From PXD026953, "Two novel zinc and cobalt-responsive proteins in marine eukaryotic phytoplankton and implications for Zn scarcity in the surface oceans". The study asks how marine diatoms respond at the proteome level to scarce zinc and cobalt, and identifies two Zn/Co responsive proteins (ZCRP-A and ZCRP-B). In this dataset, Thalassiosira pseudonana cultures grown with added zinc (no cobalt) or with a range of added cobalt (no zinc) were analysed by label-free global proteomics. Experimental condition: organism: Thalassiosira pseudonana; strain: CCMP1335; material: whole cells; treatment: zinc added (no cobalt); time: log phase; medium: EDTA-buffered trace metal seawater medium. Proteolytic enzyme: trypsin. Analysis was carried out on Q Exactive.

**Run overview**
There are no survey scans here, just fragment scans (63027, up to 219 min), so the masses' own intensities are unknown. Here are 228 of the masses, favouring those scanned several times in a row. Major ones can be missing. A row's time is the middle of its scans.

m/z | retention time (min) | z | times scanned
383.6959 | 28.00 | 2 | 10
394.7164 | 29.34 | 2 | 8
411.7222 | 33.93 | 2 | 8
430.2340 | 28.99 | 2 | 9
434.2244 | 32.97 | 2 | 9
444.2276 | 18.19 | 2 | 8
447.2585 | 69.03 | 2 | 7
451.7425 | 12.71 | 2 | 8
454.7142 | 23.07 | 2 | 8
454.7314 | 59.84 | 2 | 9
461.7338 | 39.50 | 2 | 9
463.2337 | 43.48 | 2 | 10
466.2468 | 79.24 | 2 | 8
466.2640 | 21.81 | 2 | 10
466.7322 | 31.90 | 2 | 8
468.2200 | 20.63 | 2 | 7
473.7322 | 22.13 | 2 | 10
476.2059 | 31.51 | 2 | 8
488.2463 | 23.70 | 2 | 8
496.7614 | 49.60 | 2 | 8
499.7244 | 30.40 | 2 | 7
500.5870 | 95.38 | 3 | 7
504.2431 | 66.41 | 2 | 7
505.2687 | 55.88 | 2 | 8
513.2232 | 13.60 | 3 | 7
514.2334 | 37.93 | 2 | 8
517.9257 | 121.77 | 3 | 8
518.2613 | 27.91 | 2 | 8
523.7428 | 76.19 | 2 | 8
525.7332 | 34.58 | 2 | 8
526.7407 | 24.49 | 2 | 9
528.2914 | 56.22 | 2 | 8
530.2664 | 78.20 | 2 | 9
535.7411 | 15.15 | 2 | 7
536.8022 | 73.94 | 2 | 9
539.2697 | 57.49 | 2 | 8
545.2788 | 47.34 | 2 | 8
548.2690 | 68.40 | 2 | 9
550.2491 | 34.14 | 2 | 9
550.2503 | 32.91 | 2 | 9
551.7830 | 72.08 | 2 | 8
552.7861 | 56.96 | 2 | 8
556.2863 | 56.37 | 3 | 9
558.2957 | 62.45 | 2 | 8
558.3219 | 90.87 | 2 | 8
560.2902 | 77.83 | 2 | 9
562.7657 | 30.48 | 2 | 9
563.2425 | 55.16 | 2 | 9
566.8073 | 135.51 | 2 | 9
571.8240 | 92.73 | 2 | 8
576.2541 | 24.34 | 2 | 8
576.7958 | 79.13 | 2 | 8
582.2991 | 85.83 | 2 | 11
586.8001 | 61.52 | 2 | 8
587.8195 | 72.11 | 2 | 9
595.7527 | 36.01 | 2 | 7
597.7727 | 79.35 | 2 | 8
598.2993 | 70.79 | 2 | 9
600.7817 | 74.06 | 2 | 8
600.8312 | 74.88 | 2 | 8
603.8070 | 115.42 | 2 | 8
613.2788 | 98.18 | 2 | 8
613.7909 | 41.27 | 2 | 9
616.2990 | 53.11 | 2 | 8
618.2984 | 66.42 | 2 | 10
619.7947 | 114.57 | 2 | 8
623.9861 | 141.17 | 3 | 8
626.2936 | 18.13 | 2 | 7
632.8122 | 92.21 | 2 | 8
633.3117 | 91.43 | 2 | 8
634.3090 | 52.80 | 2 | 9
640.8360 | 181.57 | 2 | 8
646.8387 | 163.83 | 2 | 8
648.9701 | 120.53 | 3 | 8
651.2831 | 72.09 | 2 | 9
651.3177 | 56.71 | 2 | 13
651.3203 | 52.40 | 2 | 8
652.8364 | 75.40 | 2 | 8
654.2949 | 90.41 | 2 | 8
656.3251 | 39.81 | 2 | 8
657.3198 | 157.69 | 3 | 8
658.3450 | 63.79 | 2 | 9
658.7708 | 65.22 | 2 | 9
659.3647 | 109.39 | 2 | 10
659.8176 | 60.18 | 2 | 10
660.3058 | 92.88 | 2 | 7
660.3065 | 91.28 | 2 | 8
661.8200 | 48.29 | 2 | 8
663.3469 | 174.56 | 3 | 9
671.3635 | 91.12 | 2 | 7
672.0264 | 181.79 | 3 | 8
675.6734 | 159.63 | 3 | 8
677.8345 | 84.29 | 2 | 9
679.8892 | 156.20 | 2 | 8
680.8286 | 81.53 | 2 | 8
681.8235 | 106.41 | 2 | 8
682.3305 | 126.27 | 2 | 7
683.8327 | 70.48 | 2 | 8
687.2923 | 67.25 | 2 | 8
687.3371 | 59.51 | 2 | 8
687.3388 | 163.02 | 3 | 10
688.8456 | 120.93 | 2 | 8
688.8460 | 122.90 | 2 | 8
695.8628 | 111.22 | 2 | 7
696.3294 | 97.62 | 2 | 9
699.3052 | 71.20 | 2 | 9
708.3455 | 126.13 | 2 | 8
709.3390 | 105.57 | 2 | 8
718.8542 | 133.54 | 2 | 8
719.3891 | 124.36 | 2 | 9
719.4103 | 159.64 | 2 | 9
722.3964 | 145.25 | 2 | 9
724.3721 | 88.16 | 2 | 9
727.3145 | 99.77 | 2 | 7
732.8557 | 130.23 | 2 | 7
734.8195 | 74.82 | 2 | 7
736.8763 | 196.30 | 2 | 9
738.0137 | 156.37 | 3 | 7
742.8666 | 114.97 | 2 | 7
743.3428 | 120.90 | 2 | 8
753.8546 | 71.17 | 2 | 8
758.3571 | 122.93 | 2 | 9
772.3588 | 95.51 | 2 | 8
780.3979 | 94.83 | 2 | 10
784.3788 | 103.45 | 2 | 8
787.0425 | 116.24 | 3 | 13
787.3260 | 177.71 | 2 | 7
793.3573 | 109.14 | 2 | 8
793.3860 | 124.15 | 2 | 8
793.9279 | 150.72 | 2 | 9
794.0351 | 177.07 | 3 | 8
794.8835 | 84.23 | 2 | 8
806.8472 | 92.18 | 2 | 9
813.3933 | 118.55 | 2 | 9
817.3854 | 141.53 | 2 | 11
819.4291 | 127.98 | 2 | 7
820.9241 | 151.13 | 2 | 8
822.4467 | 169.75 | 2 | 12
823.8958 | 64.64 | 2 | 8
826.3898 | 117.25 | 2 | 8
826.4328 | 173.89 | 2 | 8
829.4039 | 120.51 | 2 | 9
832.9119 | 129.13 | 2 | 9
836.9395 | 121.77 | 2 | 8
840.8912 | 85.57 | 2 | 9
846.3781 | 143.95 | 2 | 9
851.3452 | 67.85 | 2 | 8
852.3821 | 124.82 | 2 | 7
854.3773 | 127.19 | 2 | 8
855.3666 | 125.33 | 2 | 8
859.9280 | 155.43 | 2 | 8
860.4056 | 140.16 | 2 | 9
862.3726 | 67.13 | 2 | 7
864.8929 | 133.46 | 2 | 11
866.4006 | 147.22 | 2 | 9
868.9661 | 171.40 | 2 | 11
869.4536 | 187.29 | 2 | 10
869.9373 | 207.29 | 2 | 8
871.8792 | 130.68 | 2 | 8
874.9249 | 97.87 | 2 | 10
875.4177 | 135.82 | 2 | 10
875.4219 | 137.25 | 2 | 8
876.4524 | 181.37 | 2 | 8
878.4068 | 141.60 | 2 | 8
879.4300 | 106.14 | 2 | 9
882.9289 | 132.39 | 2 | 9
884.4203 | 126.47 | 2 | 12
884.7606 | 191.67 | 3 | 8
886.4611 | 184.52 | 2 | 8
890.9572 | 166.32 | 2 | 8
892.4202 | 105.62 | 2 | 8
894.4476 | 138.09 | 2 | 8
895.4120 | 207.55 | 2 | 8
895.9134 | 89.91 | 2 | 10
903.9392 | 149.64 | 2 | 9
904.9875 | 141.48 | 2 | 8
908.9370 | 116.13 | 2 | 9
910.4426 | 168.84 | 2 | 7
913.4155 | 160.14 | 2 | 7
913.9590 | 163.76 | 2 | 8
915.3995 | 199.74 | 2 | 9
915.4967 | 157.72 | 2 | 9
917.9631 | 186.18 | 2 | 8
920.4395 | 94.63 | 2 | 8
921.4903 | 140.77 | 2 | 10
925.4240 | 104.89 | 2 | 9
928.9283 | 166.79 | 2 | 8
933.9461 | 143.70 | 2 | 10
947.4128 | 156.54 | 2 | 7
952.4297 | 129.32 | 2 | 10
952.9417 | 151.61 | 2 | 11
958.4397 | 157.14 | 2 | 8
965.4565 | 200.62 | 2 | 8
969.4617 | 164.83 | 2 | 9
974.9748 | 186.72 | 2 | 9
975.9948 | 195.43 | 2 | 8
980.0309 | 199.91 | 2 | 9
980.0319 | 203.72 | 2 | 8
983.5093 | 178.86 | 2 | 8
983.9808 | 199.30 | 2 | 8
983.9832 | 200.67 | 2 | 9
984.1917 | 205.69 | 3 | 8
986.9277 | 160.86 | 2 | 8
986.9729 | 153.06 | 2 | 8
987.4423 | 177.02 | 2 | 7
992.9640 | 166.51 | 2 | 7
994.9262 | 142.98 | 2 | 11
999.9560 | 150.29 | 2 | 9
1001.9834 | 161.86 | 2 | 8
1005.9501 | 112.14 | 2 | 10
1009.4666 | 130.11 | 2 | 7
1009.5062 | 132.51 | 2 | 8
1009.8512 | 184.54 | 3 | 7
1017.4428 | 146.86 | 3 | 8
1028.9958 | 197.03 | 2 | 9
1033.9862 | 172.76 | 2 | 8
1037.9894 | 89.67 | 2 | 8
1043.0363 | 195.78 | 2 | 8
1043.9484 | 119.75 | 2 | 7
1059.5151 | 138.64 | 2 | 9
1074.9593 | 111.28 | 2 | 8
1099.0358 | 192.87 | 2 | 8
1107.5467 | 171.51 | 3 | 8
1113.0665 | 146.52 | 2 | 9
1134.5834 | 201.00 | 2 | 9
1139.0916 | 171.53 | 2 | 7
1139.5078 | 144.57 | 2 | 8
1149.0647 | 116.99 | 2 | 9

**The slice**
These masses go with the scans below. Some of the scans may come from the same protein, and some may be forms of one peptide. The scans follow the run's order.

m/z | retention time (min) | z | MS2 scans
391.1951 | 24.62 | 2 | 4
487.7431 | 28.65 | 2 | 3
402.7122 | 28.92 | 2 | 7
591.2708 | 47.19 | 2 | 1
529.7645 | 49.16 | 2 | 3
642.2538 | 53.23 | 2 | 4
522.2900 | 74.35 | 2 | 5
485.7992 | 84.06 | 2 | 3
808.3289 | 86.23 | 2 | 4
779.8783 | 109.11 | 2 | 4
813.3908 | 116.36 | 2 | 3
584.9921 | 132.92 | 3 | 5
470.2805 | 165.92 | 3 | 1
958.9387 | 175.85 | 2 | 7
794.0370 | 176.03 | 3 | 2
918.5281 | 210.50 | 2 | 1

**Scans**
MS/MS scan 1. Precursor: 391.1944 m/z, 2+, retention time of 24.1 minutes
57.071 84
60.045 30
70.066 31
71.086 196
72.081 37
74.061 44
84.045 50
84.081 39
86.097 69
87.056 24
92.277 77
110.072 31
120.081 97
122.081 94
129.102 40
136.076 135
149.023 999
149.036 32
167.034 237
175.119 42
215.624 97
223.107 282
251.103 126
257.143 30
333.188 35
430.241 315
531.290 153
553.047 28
Putative peptide: SYTPGTR
P(correct): 99%
From: Large ribosomal subunit protein uL2c (rpl2, A0T0X5, Thalassiosira pseudonana)
Peak assignments: 60.045 a(1), 70.066 imm P, 74.061 imm T, 136.076 imm Y, 175.119 y(1), 215.624 y(4) 2+, 223.107 a(2), 251.103 b(2), 257.143 y(5)-H2O 2+, 333.188 y(3), 430.241 y(4), 531.290 y(5)

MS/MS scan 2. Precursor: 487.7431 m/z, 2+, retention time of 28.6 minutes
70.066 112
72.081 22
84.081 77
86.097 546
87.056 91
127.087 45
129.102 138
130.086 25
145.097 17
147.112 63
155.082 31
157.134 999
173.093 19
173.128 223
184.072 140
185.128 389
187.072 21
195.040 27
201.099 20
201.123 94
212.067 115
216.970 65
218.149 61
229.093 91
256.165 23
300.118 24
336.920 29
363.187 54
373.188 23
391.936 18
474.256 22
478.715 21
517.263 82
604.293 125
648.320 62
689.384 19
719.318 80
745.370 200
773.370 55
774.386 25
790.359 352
Putative peptide: AIADSPSDAK
P(correct): 95%
From: H(+)-transporting two-sector ATPase (VAT2, B8CBV3, Thalassiosira pseudonana)
Peak assignments: 70.066 imm P, 84.081 imm K-NH3, 86.097 imm L/I, 129.102 y(1)-H2O, 130.086 y(1)-NH3, 147.112 y(1), 157.134 a(2), 185.128 b(2), 187.072 internal AD, 201.123 y(2)-NH3, 218.149 y(2), 256.165 b(3), 300.118 internal DSP, 517.263 y(5), 604.293 y(6), 719.318 y(7), 790.359 y(8)

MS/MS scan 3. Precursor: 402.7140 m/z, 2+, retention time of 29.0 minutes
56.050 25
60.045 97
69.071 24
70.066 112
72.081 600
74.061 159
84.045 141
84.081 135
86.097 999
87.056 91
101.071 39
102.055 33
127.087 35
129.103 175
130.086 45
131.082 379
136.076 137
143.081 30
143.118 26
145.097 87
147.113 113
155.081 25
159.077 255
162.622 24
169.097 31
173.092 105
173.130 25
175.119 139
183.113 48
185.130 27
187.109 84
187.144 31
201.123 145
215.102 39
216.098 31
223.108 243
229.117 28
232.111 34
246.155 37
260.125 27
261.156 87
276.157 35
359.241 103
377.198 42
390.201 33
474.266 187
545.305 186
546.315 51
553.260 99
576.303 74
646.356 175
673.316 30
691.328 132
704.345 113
Putative peptide: SATADIAR
P(correct): 99%
From: H(+)-transporting two-sector ATPase (VAT2, B8CBV3, Thalassiosira pseudonana)
Peak assignments: 60.045 a(1), 74.061 imm T, 86.097 imm L/I, 131.082 a(2), 145.097 internal AT-CO, 155.081 internal AT-H2O, 159.077 b(2), 173.092 internal AT, 175.119 y(1), 185.130 internal IA, 201.123 internal DI-CO, 229.117 internal DI, 246.155 y(2), 260.125 b(3), 359.241 y(3), 474.266 y(4), 545.305 y(5), 646.356 y(6)

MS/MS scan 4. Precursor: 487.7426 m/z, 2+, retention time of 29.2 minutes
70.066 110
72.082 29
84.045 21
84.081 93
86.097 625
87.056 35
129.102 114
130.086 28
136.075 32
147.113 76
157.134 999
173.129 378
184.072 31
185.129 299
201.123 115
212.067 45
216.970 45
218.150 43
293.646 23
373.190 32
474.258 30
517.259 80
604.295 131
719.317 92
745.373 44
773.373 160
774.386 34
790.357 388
Same precursor as scan 2. Shared peaks include that scan's b(2), y(1), y(2), y(5), y(6), y(7) and y(8).
Putative peptide: AIADSPSDAK
P(correct): 95%
From: H(+)-transporting two-sector ATPase (VAT2, B8CBV3, Thalassiosira pseudonana)
Peak assignments: 70.066 imm P, 84.081 imm K-NH3, 86.097 imm L/I, 129.102 y(1)-H2O, 130.086 y(1)-NH3, 147.113 y(1), 157.134 a(2), 185.129 b(2), 201.123 y(2)-NH3, 218.150 y(2), 293.646 y(6)-H2O 2+, 517.259 y(5), 604.295 y(6), 719.317 y(7), 790.357 y(8)

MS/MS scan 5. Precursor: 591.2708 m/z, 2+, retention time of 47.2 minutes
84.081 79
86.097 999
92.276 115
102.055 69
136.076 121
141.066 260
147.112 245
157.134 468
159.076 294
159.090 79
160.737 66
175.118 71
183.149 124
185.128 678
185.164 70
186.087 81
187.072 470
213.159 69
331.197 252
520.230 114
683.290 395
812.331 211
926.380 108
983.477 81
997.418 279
Putative peptide: LAANEYNC[Carbamidomethyl]AR
P(correct): 99%
From: Uncharacterized protein (THAPSDRAFT_22734, B8C2W5, Thalassiosira pseudonana)
Peak assignments: 86.097 imm L/I, 102.055 imm E, 136.076 imm Y, 157.134 a(2), 175.118 y(1), 185.128 b(2), 186.087 internal AN, 520.230 y(4), 683.290 y(5), 812.331 y(6), 926.380 y(7), 997.418 y(8)

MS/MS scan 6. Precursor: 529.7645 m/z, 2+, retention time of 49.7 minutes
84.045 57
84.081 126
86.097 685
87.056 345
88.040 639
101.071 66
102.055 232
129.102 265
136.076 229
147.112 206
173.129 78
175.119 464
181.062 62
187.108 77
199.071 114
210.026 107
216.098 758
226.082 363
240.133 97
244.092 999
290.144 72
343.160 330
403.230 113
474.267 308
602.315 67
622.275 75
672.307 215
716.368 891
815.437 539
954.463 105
Putative peptide: NEVNQAIDR
P(correct): 99%
From: ATP-dependent zinc metalloprotease FtsH (ftsH, A0A8F0WFV0, Thalassiosira pseudonana)
Peak assignments: 84.045 imm E-H2O, 86.097 imm L/I, 87.056 a(1), 88.040 imm D, 101.071 imm Q, 102.055 imm E, 175.119 y(1), 216.098 a(2), 226.082 b(2)-H2O, 244.092 b(2), 290.144 y(2), 343.160 b(3), 403.230 y(3), 474.267 y(4), 716.368 y(6), 815.437 y(7)

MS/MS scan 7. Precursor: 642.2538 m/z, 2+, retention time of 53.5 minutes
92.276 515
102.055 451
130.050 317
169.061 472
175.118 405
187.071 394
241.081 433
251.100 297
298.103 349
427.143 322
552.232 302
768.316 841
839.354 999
Putative peptide: EGEEADTDFDR
P(correct): 99%
From: Uncharacterized protein (THAPSDRAFT_6610, B8C4T7, Thalassiosira pseudonana)
Peak assignments: 102.055 a(1), 169.061 b(2)-H2O, 175.118 y(1), 187.071 b(2), 298.103 b(3)-H2O, 427.143 b(4)-H2O, 552.232 y(4), 768.316 y(6), 839.354 y(7)

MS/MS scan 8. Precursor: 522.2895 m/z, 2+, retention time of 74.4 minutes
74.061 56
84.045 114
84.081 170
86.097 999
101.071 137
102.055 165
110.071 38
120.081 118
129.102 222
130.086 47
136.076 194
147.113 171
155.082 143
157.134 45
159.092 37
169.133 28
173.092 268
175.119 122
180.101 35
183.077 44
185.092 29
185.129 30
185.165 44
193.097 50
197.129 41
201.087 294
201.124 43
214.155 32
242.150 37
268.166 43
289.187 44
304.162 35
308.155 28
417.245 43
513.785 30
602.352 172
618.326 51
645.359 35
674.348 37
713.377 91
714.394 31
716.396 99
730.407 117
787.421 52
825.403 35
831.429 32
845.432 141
Putative peptide: no reliable match

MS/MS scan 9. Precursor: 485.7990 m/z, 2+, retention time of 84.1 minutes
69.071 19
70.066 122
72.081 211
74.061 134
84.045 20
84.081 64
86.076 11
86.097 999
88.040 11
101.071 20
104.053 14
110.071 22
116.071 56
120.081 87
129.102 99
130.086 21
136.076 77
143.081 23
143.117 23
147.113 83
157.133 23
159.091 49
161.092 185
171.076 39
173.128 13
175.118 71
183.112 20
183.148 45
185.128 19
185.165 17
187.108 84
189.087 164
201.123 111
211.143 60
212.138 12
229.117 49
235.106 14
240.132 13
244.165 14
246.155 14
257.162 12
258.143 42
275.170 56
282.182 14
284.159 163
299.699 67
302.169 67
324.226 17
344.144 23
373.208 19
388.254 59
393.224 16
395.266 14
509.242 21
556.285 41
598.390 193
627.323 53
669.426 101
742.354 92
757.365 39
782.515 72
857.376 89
Putative peptide: TSLAPIIQK
P(correct): 99%
From: H(+)-transporting two-sector ATPase (VAT2, B8CBV3, Thalassiosira pseudonana)
Peak assignments: 70.066 imm P, 74.061 a(1), 84.045 imm Q-NH3, 84.081 imm K-NH3, 86.097 imm L/I, 101.071 imm Q, 129.102 y(1)-H2O, 130.086 y(1)-NH3, 147.113 y(1), 157.133 internal LA-CO, 161.092 a(2), 171.076 b(2)-H2O, 173.128 internal SL-CO, 183.112 internal SL-H2O, 183.148 internal PI-CO, 185.128 internal LA, 189.087 b(2), 201.123 internal SL, 211.143 internal PI, 257.162 y(2)-H2O, 258.143 y(2)-NH3, 275.170 y(2), 282.182 internal LAP, 284.159 b(3)-H2O, 299.699 y(5) 2+, 302.169 b(3), 324.226 internal PII, 373.208 b(4), 388.254 y(3), 395.266 internal LAPI, 598.390 y(5), 669.426 y(6), 782.515 y(7)
Looks chimeric with: IDDAYFAR (2+), giving 175.118 y(1), 229.117 b(2), 246.155 y(2), 344.144 b(3), 393.224 y(3), 556.285 y(4), 627.323 y(5), 742.354 y(6), 857.376 y(7)

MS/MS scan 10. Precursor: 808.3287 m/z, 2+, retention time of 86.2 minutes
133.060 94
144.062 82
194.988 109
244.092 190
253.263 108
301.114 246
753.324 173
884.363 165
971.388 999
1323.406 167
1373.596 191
Putative peptide: DQGMNVSMMGDSTSR
P(correct): 90%
From: H(+)-transporting two-sector ATPase (VAT2, B8CBV3, Thalassiosira pseudonana)
Peak assignments: 244.092 b(2), 301.114 b(3), 753.324 y(7), 884.363 y(8), 971.388 y(9)

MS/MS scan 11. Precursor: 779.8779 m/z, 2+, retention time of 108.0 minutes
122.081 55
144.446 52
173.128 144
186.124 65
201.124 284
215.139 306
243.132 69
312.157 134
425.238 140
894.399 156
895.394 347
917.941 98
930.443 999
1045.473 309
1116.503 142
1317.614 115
Putative peptide: EISLADPEC[Carbamidomethyl]NVGVR
P(correct): 90%
From: Uncharacterized protein (THAPSDRAFT_6610, B8C4T7, Thalassiosira pseudonana)
Peak assignments: 173.128 internal IS-CO, 201.124 internal IS, 215.139 a(2), 243.132 b(2), 312.157 b(3)-H2O, 425.238 b(4)-H2O, 930.443 y(8), 1045.473 y(9), 1116.503 y(10)

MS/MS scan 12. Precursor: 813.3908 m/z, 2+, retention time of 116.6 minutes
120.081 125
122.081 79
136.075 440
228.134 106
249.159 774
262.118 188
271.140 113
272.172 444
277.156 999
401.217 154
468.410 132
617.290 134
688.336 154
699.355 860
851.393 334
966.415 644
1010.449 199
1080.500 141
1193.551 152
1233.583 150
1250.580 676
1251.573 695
Putative peptide: unassigned

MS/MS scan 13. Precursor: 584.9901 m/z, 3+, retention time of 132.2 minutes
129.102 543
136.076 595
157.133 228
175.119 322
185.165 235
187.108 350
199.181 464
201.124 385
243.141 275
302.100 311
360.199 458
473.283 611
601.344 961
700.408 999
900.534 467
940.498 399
Putative peptide: NKPLGEDVSLVQLANR
P(correct): 90%
From: ATP-dependent zinc metalloprotease FtsH (ftsH, A0A8F0WFV0, Thalassiosira pseudonana)
Peak assignments: 175.119 y(1), 187.108 internal VS, 201.124 internal SL, 243.141 b(2), 302.100 internal GED, 360.199 y(3), 473.283 y(4), 601.344 y(5), 700.408 y(6), 900.534 y(8)

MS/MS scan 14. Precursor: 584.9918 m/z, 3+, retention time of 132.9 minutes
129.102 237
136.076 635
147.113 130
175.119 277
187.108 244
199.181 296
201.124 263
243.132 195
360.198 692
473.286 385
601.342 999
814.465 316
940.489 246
Same precursor as scan 13. Shared peaks include that scan's y(1), y(3), y(4) and y(5).
Putative peptide: NKPLGEDVSLVQLANR
P(correct): 90%
From: ATP-dependent zinc metalloprotease FtsH (ftsH, A0A8F0WFV0, Thalassiosira pseudonana)
Peak assignments: 175.119 y(1), 187.108 internal VS, 201.124 internal SL, 360.198 y(3), 473.286 y(4), 601.342 y(5), 940.489 b(9)

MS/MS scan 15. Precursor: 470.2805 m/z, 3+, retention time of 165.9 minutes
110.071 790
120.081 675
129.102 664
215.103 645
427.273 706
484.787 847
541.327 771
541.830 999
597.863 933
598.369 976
Putative peptide: VDILDAALLRPGR
P(correct): 90%
From: ATP-dependent zinc metalloprotease FtsH (ftsH, A0A8F0WFV0, Thalassiosira pseudonana)
Peak assignments: 215.103 b(2), 427.273 y(8) 2+, 484.787 y(9) 2+, 541.327 y(10) 2+, 541.830 y(10) 2+ isotope, 597.863 y(11) 2+, 598.369 y(5)

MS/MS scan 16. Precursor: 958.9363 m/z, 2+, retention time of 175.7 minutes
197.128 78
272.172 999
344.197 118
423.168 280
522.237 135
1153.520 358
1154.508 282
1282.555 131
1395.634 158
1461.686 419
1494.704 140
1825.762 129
Putative peptide: YMQVLEPFFNNM[Oxidation]DPR
P(correct): 55%
Not ruled out: YMQVLEPYFNNMDPR, 35%
The fragments do not clearly separate these candidates.
Peak assignments (best match): 272.172 y(2), 423.168 b(3), 522.237 b(4), 1153.520 y(9), 1282.555 y(10), 1395.634 y(11), 1494.704 y(12)

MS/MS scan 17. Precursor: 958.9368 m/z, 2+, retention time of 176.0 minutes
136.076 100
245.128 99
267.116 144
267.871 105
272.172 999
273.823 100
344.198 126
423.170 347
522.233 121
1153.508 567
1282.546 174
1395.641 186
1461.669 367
Putative peptide: YMQVLEPFFNNM[Oxidation]DPR
P(correct): 55%
Not ruled out: YMQVLEPYFNNMDPR, 35%
The fragments do not clearly separate these candidates.
Peak assignments (best match): 136.076 imm Y, 245.128 internal PF, 267.116 a(2), 272.172 y(2), 423.170 b(3), 522.233 b(4), 1153.508 y(9), 1282.546 y(10), 1395.641 y(11)

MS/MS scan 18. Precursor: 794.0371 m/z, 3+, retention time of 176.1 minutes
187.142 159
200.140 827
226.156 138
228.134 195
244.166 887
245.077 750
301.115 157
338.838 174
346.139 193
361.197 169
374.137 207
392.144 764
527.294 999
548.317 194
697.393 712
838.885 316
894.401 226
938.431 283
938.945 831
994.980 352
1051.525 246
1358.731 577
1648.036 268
Putative peptide: EDFLAQNAFTEHDFTC[Carbamidomethyl]PLPK
P(correct): 90%
From: H(+)-transporting two-sector ATPase (VAT2, B8CBV3, Thalassiosira pseudonana)
Peak assignments: 226.156 y(2)-H2O, 244.166 y(2), 245.077 b(2), 374.137 b(3)-H2O, 392.144 b(3), 838.885 y(14) 2+, 894.401 y(15)-NH3 2+, 938.431 y(16) 2+, 994.980 y(17) 2+

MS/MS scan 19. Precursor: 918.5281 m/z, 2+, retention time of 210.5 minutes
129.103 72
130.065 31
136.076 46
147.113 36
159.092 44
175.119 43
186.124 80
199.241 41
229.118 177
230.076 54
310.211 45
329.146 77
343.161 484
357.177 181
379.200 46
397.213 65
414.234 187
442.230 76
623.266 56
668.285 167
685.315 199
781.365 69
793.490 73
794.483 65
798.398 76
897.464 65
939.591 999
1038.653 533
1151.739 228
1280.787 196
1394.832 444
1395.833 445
Putative peptide: IDNVNEIVPLLEQLVK
P(correct): 99%
From: Uncharacterized protein (THAPSDRAFT_6610, B8C4T7, Thalassiosira pseudonana)
Peak assignments: 129.103 y(1)-H2O, 147.113 y(1), 229.118 b(2), 230.076 internal DN, 310.211 internal IVP, 329.146 internal DNV, 343.161 b(3), 357.177 internal NEI, 414.234 a(4), 442.230 b(4), 668.285 b(6)-NH3, 685.315 b(6), 781.365 b(7)-NH3, 798.398 b(7), 897.464 b(8), 939.591 y(8), 1038.653 y(9), 1151.739 y(10), 1280.787 y(11), 1394.832 y(12), 1395.833 y(12) isotope

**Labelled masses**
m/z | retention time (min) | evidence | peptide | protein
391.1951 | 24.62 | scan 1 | SYTPGTR | rpl2
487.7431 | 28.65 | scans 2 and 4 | AIADSPSDAK | VAT2
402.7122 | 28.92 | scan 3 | SATADIAR | VAT2
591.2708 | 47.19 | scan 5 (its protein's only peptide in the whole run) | LAANEYNC[Carbamidomethyl]AR | Uncharacterized protein (B8C2W5) (rests on one peptide)
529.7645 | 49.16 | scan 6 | NEVNQAIDR | ftsH
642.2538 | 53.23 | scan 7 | EGEEADTDFDR | Uncharacterized protein (B8C4T7)
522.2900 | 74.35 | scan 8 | unknown | -
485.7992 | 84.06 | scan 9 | TSLAPIIQK | VAT2
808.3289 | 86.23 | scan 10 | DQGMNVSMMGDSTSR | VAT2
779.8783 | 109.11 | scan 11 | EISLADPEC[Carbamidomethyl]NVGVR | Uncharacterized protein (B8C4T7)
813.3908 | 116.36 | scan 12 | unknown | -
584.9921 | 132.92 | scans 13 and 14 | NKPLGEDVSLVQLANR | ftsH
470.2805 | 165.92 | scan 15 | VDILDAALLRPGR | ftsH
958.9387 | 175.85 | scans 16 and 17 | YMQVLEPFFNNM[Oxidation]DPR (uncertain) | -
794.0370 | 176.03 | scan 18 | EDFLAQNAFTEHDFTC[Carbamidomethyl]PLPK | VAT2
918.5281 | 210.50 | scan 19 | IDNVNEIVPLLEQLVK | Uncharacterized protein (B8C4T7)

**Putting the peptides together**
- Scans 2, 3, 4, 9, 10 and 18: 5 peptides of H(+)-transporting two-sector ATPase (VAT2, B8CBV3, Thalassiosira pseudonana). These scans cover residues 343-357, 521-540, 558-567, 575-583 and 594-601 of its 621 residues.
- Scans 6, 13, 14 and 15: 3 peptides of ATP-dependent zinc metalloprotease FtsH (ftsH, A0A8F0WFV0, Thalassiosira pseudonana). These scans cover residues 366-378, 403-418 and 449-457 of its 677 residues.
- Scans 7, 11 and 19: 3 peptides of Uncharacterized protein (THAPSDRAFT_6610, B8C4T7, Thalassiosira pseudonana). These scans cover residues 96-109, 263-278 and 388-398 of its 590 residues.